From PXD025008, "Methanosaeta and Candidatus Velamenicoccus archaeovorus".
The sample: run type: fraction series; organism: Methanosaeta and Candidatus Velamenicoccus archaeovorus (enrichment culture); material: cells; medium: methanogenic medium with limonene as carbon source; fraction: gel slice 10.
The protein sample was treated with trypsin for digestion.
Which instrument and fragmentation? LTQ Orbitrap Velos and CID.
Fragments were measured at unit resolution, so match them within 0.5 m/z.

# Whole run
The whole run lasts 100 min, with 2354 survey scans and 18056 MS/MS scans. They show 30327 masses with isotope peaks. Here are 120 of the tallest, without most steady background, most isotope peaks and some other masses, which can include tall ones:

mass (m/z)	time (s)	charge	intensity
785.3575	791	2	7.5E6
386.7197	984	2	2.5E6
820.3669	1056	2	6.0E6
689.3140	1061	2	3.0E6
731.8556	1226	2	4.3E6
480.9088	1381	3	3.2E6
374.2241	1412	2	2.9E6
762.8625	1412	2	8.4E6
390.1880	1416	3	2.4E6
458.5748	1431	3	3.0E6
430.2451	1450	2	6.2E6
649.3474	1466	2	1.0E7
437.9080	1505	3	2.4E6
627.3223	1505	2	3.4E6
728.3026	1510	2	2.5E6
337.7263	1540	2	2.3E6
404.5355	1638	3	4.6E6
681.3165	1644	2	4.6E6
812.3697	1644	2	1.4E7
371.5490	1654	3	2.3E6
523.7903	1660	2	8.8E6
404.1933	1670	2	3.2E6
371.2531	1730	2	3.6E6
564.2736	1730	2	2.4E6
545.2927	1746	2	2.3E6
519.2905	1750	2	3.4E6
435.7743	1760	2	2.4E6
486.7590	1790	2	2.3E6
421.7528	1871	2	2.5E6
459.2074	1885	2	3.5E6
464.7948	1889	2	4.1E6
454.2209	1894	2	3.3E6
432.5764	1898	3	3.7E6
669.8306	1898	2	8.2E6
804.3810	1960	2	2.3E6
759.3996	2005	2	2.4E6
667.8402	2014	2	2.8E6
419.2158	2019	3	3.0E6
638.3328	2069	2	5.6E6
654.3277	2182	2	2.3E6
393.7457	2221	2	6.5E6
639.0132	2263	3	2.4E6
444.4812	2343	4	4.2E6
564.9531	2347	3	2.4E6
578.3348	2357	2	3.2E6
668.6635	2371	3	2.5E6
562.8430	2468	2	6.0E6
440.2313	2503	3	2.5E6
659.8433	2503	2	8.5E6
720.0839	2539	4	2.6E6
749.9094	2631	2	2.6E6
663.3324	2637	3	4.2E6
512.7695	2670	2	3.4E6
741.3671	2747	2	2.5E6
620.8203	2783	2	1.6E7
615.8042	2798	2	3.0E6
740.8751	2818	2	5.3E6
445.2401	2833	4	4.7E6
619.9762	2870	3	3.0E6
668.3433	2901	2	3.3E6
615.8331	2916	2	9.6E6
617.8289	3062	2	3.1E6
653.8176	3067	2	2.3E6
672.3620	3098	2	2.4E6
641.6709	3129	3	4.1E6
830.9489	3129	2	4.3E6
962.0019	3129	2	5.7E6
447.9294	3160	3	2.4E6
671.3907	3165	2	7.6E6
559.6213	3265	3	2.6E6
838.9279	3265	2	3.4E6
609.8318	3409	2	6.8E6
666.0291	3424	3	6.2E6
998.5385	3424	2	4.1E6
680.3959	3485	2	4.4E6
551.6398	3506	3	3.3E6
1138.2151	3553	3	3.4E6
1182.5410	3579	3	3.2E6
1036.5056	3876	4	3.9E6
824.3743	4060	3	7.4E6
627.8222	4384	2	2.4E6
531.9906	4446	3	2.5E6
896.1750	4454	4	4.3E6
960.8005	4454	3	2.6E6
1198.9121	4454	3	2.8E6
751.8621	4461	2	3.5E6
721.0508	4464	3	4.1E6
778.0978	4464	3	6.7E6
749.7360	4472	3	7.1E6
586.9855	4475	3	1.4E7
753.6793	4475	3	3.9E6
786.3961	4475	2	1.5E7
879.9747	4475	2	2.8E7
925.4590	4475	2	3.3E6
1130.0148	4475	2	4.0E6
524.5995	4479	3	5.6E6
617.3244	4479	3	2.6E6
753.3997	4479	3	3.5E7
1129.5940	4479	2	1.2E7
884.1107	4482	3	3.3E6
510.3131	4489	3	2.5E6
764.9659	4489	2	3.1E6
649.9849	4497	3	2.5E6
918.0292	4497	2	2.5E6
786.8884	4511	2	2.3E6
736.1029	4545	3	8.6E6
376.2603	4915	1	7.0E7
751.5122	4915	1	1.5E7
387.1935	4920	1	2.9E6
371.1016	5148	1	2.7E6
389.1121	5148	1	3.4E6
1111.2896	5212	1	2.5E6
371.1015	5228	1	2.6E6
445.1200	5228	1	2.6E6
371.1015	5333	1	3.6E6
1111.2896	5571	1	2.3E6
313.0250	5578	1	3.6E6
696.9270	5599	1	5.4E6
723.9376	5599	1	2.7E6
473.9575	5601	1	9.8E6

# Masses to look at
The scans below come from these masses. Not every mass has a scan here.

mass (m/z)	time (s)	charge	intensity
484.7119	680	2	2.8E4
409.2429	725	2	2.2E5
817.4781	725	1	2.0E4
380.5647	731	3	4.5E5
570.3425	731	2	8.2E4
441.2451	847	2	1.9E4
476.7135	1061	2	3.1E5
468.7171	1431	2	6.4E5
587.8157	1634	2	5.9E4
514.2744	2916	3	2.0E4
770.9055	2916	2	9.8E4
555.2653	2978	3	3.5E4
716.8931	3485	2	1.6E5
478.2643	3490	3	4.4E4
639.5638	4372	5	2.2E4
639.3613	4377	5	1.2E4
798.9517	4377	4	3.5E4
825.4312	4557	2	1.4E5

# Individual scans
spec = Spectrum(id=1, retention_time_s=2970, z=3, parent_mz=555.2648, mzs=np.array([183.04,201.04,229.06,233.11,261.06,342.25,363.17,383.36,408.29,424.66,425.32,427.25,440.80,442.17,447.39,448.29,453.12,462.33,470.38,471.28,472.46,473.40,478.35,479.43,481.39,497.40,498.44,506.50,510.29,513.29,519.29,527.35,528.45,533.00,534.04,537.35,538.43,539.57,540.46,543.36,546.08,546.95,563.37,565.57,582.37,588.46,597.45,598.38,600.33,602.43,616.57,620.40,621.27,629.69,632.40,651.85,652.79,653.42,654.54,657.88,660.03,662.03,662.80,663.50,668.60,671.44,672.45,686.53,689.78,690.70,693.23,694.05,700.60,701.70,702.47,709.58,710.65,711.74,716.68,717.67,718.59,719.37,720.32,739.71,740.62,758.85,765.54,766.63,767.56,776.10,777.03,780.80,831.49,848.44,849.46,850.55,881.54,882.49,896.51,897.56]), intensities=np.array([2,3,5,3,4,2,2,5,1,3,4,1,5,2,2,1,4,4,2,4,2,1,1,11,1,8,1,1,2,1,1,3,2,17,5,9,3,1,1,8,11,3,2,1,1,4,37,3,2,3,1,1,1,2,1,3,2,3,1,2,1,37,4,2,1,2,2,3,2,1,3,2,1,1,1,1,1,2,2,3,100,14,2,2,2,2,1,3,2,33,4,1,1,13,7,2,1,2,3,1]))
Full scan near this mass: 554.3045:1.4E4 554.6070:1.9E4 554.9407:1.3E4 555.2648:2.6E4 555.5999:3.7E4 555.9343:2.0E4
Peptide: LDLEEALDGM[+15.9949]EKER
Assignment confidence: 99%
Identified fragments: y_12++ 718.59, y_10++ 597.45, y_11++ 662.03, y_13++ 776.10, y_9++ 533.00, y_8++ 497.40, b_2 229.06, y_7++ 440.80, b_4 471.28, a_2 201.04, b_3 342.25

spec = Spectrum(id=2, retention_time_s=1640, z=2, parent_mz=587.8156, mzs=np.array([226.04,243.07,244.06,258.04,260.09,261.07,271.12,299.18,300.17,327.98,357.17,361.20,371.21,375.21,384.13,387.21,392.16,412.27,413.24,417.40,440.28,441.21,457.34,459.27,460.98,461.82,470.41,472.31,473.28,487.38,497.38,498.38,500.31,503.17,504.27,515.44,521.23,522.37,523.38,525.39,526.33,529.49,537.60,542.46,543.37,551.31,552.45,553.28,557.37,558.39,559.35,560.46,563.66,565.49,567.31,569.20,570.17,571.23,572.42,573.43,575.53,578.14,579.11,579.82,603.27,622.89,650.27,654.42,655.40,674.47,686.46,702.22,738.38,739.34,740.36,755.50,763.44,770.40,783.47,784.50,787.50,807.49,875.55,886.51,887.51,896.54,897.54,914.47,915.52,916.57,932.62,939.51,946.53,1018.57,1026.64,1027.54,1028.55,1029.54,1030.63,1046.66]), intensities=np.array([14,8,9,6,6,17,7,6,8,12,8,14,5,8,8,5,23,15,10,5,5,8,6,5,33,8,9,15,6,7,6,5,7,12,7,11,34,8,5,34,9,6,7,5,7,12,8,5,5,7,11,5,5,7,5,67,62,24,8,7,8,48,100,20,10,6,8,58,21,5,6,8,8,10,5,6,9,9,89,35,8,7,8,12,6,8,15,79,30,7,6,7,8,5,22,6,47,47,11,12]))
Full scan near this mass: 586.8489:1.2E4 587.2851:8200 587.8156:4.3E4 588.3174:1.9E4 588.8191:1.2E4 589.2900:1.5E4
Peptide: RAAILEEMNK
Assignment confidence: 99%
Identified fragments: prec-H2O++ 579.11, b_7 783.47, b_8 914.47, b_6 654.42, b_9 1028.55, b_7 M+1 784.50, y_4 521.23, b_5 525.39, b_8 M+1 915.52, y_3 392.16, b_6 M+1 655.40, y_2 261.07, b_4 412.27, b_8-NH3 897.54, a_8 886.51, y_6 763.44, b_5 M+1 526.33, y_4 M+1 522.37, y_3-NH3 375.21, y_5 650.27, b_8-H2O 896.54, a_3 271.12, b_3 299.18, a_5 497.38, y_9 1018.57

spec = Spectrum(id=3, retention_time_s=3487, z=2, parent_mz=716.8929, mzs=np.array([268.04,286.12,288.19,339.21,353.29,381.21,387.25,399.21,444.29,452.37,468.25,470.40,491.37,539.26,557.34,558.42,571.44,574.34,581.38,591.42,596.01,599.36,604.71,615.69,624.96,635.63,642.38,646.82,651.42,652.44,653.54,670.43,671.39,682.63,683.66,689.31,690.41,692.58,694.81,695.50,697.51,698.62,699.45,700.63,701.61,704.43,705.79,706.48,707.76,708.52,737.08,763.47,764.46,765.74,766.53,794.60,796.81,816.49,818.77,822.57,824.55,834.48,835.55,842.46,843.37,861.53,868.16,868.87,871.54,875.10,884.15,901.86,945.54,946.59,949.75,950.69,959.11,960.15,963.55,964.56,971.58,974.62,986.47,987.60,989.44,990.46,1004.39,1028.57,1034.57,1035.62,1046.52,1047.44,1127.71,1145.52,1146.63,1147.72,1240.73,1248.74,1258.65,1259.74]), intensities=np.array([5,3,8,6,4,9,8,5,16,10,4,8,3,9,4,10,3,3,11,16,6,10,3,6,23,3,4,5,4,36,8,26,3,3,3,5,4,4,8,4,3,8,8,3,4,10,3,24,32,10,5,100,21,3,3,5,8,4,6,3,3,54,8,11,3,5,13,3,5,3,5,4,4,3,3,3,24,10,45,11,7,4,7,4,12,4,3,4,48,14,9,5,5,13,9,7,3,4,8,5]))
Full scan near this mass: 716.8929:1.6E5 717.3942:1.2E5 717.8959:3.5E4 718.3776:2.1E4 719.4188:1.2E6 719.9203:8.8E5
Peptide: ALTIAEAGDFGVIR
Assignment confidence: 99%
Identified fragments: y_7 763.47, y_8 834.48, y_10 1034.57, y_9 963.55, b_7-H2O 652.44, prec-H2O++ 707.76, b_7 670.43, y_6 706.48, y_12++ 624.96, y_7 M+1 764.46, y_5 591.42, y_4 444.29, y_10 M+1 1035.62, b_12 1145.52, b_10 989.44, y_9 M+1 964.56, b_9 842.46, b_6-H2O 581.38, b_5-H2O 452.37, b_6 599.36, b_11 1046.52, b_4-H2O 381.21, b_12 M+1 1146.63, y_2 288.19, y_8 M+1 835.55, b_7-H2O M+1 653.54, b_13 1258.65, y_3 387.25, b_5 470.40, b_10-H2O 971.58, b_4 399.21, b_11 M+1 1047.44, b_13 M+1 1259.74, a_7 642.38, y_8-H2O 816.49, y_12 1248.74, b_10 M+1 990.46, y_9-H2O 945.54, b_11-H2O 1028.57, b_7 M+1 671.39, b_9-H2O 824.55, b_9 M+1 843.37, b_13-H2O 1240.73, b_3 286.12, a_6 571.44

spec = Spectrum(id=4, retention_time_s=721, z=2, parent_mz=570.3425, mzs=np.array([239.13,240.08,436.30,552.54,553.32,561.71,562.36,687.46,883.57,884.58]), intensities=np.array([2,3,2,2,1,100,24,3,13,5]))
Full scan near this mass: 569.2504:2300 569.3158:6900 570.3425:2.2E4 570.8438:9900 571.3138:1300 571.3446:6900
Peptide: QKPVPIATASK
Assignment confidence: 90%
Identified fragments: prec-H2O++ 561.71, y_9 883.57, y_9 M+1 884.58, y_7 687.46, b_2-NH3 240.08, b_4-NH3 436.30

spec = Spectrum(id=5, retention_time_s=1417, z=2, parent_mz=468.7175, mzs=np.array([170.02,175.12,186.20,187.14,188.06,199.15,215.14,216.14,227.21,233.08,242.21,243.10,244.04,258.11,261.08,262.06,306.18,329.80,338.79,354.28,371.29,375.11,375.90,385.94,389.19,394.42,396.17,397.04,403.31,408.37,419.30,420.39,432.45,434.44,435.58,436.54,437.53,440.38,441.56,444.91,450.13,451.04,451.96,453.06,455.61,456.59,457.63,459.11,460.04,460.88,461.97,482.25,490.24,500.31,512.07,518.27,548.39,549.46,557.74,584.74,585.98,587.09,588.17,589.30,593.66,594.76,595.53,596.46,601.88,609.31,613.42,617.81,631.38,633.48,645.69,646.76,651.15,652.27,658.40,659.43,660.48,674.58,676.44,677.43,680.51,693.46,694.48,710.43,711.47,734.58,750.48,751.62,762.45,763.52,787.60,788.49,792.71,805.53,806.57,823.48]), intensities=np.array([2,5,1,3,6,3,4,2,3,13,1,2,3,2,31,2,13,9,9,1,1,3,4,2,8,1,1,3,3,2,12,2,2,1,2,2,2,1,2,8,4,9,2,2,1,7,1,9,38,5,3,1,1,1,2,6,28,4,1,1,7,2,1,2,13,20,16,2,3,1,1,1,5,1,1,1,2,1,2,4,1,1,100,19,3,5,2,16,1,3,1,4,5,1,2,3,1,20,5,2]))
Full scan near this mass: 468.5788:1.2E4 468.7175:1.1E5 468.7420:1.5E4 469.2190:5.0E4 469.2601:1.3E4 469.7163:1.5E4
Peptide: MEQELMR
Assignment confidence: 99%
Identified fragments: y_5 676.44, prec-H2O++ 460.04, b_2 261.08, y_4 548.39, y_6 805.53, y_5 M+1 677.43, a_2 233.08, y_2 306.18, y_3 419.30, y_5-H2O++ 329.80, y_5++ 338.79, b_3 389.19, b_4 518.27, b_6 762.45, b_5 631.38, y_6 M+1 806.57, y_1 175.12, y_4 M+1 549.46, y_5-NH3 659.43, y_6-NH3 788.49, b_2-H2O 243.10, y_3 M+1 420.39, y_5-NH3 M+1 660.48, b_6 M+1 763.52

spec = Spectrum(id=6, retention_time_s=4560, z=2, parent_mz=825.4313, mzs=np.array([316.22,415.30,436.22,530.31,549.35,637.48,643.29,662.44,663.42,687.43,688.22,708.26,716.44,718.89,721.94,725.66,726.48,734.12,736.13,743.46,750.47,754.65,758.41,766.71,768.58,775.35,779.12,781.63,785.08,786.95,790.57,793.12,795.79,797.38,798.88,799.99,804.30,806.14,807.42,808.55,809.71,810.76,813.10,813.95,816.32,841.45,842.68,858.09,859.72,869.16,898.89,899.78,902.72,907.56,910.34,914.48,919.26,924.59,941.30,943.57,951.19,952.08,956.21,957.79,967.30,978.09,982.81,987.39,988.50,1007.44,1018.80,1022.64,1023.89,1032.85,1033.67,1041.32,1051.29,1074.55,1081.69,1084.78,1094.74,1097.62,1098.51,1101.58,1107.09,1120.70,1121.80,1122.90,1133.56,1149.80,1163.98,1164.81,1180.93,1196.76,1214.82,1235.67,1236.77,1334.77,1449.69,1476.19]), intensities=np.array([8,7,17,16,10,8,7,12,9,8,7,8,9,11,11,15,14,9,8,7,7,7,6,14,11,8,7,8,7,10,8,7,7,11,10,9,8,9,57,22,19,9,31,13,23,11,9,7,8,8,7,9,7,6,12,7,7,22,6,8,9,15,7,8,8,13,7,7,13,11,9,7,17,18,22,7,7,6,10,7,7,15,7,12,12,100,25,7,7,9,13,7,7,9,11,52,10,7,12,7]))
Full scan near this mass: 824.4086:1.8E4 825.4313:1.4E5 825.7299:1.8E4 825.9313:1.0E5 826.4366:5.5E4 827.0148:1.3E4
Peptide: SIDVDPVDFLINFR
Assignment confidence: 99%
Identified fragments: y_9 1120.70, y_10 1235.67, y_9 M+1 1121.80, y_7 924.59, y_3 436.22, b_5 530.31, y_12++ 725.66, b_9 988.50, y_5 662.44, b_10 1101.58, y_12 1449.69, b_8 841.45, b_11 1214.82, y_10 M+1 1236.77, y_4 549.35, b_11-H2O 1196.76, b_3 316.22, y_11 1334.77, b_4 415.30, y_7-NH3 907.56

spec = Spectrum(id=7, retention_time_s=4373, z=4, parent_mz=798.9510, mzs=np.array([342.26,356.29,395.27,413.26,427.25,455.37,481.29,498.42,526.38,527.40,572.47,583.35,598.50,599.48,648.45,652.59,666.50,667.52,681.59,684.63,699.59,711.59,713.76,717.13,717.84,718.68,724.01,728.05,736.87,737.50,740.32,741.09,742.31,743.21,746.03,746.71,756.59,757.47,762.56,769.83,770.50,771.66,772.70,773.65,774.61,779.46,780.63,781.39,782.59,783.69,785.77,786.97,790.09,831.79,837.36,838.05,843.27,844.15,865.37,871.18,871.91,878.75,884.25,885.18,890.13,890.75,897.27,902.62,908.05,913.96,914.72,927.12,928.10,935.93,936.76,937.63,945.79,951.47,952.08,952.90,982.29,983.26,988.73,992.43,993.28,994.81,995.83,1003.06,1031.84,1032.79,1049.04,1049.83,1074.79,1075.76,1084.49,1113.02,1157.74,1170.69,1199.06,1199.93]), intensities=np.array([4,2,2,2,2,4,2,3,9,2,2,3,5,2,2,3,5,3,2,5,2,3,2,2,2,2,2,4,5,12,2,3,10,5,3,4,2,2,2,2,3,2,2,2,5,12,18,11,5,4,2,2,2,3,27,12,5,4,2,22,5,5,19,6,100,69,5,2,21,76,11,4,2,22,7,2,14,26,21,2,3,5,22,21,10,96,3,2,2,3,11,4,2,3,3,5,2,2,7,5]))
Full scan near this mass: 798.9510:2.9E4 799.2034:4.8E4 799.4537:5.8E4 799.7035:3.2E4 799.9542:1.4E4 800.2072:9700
Peptide: VLELAGTIGDGALINASNPKDFDVAIPIIKK
Assignment confidence: 99%
Identified fragments: y_26+++ 890.13, y_27+++ 913.96, y_24+++ 837.36, b_10-H2O or y_28+++ 951.47, y_17++ 935.93, y_25+++ 871.18, y_18++ 992.43, y_22+++ 780.63, b_8-H2O 779.46, y_19++ 1049.04, y_21+++ or y_13++ 742.31, b_5 526.38, y_5 598.50, b_3 342.26, b_4 455.37, y_6 711.59, b_6 583.35, y_5 M+1 599.48, b_5 M+1 527.40

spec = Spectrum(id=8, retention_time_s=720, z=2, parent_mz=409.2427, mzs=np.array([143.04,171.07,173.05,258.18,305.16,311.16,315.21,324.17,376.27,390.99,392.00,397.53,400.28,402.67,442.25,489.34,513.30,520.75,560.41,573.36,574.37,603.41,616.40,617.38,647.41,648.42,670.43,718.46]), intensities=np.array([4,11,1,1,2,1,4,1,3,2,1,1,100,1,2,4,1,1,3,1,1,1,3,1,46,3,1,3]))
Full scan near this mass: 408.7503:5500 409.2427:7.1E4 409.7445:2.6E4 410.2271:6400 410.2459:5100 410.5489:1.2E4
Peptide: VASALASAK
Assignment confidence: 99%
Identified fragments: prec-H2O++ 400.28, y_7 647.41, b_2 171.07, y_7-H2O++ 315.21, y_5 489.34, a_2 143.04, y_8 718.46, y_4 376.27, y_6 560.41, y_7 M+1 648.42, b_5 442.25, b_6 513.30

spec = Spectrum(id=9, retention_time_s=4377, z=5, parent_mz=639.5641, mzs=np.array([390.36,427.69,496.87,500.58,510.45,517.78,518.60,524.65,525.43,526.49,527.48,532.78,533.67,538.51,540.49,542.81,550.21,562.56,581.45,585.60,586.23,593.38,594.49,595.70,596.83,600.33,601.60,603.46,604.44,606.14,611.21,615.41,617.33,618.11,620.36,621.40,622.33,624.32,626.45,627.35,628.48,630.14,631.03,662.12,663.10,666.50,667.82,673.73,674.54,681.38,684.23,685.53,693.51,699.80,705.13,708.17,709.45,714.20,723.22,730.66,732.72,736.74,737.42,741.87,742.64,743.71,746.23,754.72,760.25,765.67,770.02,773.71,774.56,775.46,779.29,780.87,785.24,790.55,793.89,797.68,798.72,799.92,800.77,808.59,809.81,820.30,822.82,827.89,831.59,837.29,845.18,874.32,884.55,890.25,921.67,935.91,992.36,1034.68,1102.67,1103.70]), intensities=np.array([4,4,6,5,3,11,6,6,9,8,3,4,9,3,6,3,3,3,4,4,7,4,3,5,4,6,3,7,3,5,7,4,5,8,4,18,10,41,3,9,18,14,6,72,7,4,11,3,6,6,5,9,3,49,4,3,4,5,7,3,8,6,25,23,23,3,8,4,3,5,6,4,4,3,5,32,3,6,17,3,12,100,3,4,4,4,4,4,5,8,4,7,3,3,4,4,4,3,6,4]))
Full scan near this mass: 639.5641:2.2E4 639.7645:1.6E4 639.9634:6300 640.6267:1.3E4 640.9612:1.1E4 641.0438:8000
Peptide: VLELAGTIGDGALINASNPKDFDVAIPIIKK as its M+1 isotope
Assignment confidence: 95%
Identified fragments: y_23+++ or y_14++ 799.92, y_18+++ 662.12, y_19+++ 699.80, y_17+++ 624.32, y_22+++ 780.87, y_13++ 742.64, y_11++ 630.14, b_17++ 798.72

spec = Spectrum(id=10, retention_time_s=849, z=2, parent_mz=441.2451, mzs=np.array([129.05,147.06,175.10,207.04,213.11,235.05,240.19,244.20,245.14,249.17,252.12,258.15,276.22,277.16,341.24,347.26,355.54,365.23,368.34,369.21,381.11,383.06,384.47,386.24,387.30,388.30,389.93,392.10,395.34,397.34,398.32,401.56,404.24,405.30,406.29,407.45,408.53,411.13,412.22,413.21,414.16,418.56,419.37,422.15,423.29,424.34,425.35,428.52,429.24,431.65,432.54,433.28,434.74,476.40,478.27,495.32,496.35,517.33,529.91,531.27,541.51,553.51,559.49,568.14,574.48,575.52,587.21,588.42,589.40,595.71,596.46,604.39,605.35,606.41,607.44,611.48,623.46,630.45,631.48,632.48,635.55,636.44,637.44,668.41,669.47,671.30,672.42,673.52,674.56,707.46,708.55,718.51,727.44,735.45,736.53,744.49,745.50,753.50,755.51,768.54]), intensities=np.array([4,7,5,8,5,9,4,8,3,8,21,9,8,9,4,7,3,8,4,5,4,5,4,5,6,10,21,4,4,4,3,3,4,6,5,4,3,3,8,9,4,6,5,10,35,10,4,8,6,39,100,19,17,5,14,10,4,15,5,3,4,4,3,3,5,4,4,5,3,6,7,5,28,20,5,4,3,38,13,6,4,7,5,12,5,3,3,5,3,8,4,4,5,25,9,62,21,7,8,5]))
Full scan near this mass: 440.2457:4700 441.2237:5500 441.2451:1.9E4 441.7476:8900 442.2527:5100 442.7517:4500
Peptide: HNLLQEK
Assignment confidence: 99%
Identified fragments: prec-H2O++ 432.54, y_6 744.49, y_5 630.45, b_6 735.45, b_2 252.12, y_6 M+1 745.50, y_4 517.33, b_4 478.27, y_5 M+1 631.48, b_6 M+1 736.53, b_2-NH3 235.05, b_3 365.23, a_6 707.46, y_2 276.22, b_3-H2O 347.26, y_6-NH3 727.44, y_3-H2O 386.24, b_5-H2O 588.42, y_3 404.24

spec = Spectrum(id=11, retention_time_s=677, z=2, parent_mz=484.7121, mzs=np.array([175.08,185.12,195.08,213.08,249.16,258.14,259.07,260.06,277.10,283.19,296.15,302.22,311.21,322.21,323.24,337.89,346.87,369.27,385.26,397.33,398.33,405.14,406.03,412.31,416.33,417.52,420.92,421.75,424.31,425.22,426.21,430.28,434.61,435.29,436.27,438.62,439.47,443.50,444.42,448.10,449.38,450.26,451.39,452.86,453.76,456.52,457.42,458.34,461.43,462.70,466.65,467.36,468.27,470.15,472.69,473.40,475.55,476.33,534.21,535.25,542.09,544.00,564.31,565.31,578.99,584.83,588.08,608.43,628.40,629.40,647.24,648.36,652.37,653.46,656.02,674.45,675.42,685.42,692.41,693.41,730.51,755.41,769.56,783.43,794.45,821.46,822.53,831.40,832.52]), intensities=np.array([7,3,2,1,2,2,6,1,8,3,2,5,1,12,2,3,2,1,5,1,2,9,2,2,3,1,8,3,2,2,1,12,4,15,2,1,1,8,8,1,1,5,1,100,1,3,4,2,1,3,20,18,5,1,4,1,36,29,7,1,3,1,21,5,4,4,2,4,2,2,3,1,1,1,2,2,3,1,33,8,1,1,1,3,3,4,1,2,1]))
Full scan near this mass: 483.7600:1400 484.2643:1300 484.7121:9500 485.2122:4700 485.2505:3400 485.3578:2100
Peptide: M[+15.9949]EQELM[+15.9949]R
Assignment confidence: 99%
Identified fragments: prec-H2O++ 475.55, y_5 692.41, y_4 564.31, y_3 435.29, y_2 322.21, b_3 405.14, y_5 M+1 693.41, b_2 277.10, b_4 534.21, y_1 175.08, b_2-H2O 259.07, y_4 M+1 565.31, y_6 821.46, b_6 794.45, b_5 647.24, y_5-NH3 675.42, a_2 249.16, y_3 M+1 436.27, b_3 M+1 406.03, b_4 M+1 535.25, y_6 M+1 822.53, b_5 M+1 648.36

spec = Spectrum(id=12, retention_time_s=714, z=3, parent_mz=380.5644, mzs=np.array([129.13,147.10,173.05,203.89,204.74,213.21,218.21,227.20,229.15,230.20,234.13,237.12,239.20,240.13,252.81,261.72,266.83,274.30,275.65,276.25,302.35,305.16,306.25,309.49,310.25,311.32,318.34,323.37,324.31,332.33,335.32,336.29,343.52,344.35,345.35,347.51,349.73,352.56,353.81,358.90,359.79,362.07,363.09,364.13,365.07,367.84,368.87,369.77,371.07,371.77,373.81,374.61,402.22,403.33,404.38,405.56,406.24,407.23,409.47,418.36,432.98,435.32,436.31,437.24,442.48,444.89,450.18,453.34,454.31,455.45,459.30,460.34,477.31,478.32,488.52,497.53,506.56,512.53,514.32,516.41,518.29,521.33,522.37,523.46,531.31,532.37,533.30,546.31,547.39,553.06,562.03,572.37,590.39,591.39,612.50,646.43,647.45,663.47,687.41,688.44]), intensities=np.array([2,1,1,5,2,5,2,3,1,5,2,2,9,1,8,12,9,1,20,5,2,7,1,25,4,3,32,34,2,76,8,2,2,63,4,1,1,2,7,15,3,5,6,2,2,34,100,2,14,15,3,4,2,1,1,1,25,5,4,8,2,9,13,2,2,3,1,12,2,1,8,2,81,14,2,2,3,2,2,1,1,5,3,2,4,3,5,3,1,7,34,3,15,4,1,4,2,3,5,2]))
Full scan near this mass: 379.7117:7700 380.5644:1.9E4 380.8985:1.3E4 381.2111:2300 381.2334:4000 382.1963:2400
Peptide: QKPVPIATASK
Assignment confidence: 99%
Identified fragments: y_5 477.31, b_6++ 332.33, y_7++ 344.35, b_6-H2O++ 323.37, b_7++ 367.84, y_4 406.24, b_5++ 275.65, b_7-H2O++ 358.90, y_6 590.39, y_5 M+1 478.32, b_4-NH3 436.31, b_4 453.34, b_5-H2O++ 266.83, y_5++ or b_2-H2O 239.20, b_4-H2O 435.32, y_7-H2O++ 335.32, y_3 305.16, y_4 M+1 407.23, y_7 687.41, y_6 M+1 591.39, b_6 663.47, b_4 M+1 454.31, y_2 234.13, b_4-NH3 M+1 437.24, y_7 M+1 688.44

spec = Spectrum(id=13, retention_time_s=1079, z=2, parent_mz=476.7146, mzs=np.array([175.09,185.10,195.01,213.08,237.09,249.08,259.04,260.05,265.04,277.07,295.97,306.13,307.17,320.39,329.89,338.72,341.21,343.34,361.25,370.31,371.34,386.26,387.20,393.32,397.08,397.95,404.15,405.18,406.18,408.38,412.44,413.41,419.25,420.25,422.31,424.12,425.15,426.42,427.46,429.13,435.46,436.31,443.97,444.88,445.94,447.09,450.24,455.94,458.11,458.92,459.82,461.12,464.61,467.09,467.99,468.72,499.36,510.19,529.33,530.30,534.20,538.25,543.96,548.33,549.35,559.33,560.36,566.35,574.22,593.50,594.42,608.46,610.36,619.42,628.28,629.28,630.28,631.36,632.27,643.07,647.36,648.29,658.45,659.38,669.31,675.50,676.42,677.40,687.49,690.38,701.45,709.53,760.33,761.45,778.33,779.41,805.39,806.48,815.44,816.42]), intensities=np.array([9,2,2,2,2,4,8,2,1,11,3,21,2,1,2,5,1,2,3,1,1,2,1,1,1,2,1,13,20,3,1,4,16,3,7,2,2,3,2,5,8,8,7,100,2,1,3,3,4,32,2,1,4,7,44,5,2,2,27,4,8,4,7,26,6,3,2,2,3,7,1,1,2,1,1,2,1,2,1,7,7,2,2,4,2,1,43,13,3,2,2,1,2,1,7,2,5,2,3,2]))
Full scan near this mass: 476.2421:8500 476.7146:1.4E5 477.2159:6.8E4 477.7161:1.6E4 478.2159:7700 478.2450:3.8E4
Against scan 11, the neutral mass is about 16.00 Da lighter. Recurring here: scan 11's b_2, b_3, b_4, b_5 and y_1. Moved by the same mass: scan 11's b_6 to 778.33, y_2 to 306.13, y_3 to 419.25, y_4 to 548.33, y_5 to 676.42.
Peptide: M[+15.9949]EQELMR
Assignment confidence: 99%
Identified fragments: prec-H2O++ 467.99, y_5 676.42, y_4 548.33, y_2 306.13, y_3 419.25, y_5 M+1 677.40, b_3 405.18, b_2 277.07, y_1 175.09, b_4 534.20, b_2-H2O 259.04, b_6 778.33, b_5 647.36, y_4 M+1 549.35, y_6 805.39, a_2 249.08, y_5-NH3 659.38, y_3 M+1 420.25, b_5 M+1 648.29, b_6-H2O 760.33, b_6 M+1 779.41, y_6 M+1 806.48, b_6-H2O M+1 761.45

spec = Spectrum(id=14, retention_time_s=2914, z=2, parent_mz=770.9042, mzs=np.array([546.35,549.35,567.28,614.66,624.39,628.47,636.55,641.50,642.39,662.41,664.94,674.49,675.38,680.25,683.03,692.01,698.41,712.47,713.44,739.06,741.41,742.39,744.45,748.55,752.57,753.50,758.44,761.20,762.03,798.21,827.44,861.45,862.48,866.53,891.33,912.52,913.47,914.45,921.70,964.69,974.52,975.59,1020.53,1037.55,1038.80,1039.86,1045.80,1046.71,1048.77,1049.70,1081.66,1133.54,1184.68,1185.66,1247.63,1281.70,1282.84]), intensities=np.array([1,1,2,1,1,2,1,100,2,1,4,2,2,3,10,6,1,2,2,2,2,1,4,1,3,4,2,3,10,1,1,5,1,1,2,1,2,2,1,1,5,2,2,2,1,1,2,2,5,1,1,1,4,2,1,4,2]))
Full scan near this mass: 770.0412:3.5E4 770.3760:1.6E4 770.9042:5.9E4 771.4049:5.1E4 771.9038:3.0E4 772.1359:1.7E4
Peptide: TGTPPILWEQAAEK
Assignment confidence: 99%
Identified fragments: y_11++ 641.50, y_12-H2O++ 683.03, prec-H2O++ 762.03, y_12++ 692.01, y_8 974.52, y_7 861.45, y_10 1184.68, y_11 1281.70, y_11 M+1 1282.84, b_6 567.28, y_6 675.38, y_10 M+1 1185.66, y_8 M+1 975.59, y_7 M+1 862.48

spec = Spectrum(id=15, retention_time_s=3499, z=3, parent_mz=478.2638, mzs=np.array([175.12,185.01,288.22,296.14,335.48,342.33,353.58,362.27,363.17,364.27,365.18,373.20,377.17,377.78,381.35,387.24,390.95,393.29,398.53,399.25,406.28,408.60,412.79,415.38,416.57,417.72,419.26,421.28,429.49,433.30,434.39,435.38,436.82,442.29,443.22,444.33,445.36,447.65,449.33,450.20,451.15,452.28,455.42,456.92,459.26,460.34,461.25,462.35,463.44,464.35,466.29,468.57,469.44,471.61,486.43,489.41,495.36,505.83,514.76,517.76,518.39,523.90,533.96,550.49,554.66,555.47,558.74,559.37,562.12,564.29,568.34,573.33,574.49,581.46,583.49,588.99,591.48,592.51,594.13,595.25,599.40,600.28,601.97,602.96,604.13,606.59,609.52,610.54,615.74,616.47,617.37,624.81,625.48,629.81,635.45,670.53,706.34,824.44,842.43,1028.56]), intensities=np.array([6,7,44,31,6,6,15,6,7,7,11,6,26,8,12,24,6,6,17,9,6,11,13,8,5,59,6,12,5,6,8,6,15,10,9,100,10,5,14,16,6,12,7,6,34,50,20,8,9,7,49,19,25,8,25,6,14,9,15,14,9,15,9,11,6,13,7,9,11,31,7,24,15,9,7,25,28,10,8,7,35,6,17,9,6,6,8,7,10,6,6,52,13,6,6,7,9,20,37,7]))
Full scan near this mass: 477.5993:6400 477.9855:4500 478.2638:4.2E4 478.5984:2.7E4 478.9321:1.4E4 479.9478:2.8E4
The same neutral mass as scan 3, at another charge and at about the same time. Shared peaks include that scan's b_7, b_9, y_2, y_3, y_4, y_5, y_6 and y_12++.
Peptide: ALTIAEAGDFGVIR
Assignment confidence: 99%
Identified fragments: y_4 444.33, y_8++ 417.72, y_12++ 624.81, y_2 288.22, b_9 842.43, b_6 599.40, b_12-H2O++ 564.29, y_5++ 296.14, y_5 591.48, b_10-H2O++ 486.43, y_3 387.24, b_12++ or y_5-H2O 573.33, b_9-H2O 824.44, b_11++ 523.90, b_11-H2O++ 514.76, b_10++ 495.36, y_10++ 517.76, b_9-H2O++ 412.79, b_5-H2O 452.28, a_5 442.29, y_5 M+1 592.51, y_4 M+1 445.36, b_4 399.25, y_6 706.34, b_8++ 364.27, b_7 670.53, b_11-H2O 1028.56, y_1 175.12, b_6 M+1 600.28

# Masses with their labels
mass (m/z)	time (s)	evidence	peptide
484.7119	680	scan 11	M[+15.9949]EQELM[+15.9949]R
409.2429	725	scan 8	VASALASAK
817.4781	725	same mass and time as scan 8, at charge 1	VASALASAK
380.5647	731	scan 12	QKPVPIATASK
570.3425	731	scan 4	QKPVPIATASK
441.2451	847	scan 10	HNLLQEK
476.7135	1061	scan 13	M[+15.9949]EQELMR
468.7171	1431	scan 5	MEQELMR
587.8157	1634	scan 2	RAAILEEMNK
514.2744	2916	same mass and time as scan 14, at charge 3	TGTPPILWEQAAEK
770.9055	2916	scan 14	TGTPPILWEQAAEK
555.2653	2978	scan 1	LDLEEALDGM[+15.9949]EKER
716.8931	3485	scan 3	ALTIAEAGDFGVIR
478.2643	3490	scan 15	ALTIAEAGDFGVIR
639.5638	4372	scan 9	VLELAGTIGDGALINASNPKDFDVAIPIIKK as its M+1 isotope
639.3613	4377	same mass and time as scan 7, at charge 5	VLELAGTIGDGALINASNPKDFDVAIPIIKK
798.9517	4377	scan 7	VLELAGTIGDGALINASNPKDFDVAIPIIKK
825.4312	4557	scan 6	SIDVDPVDFLINFR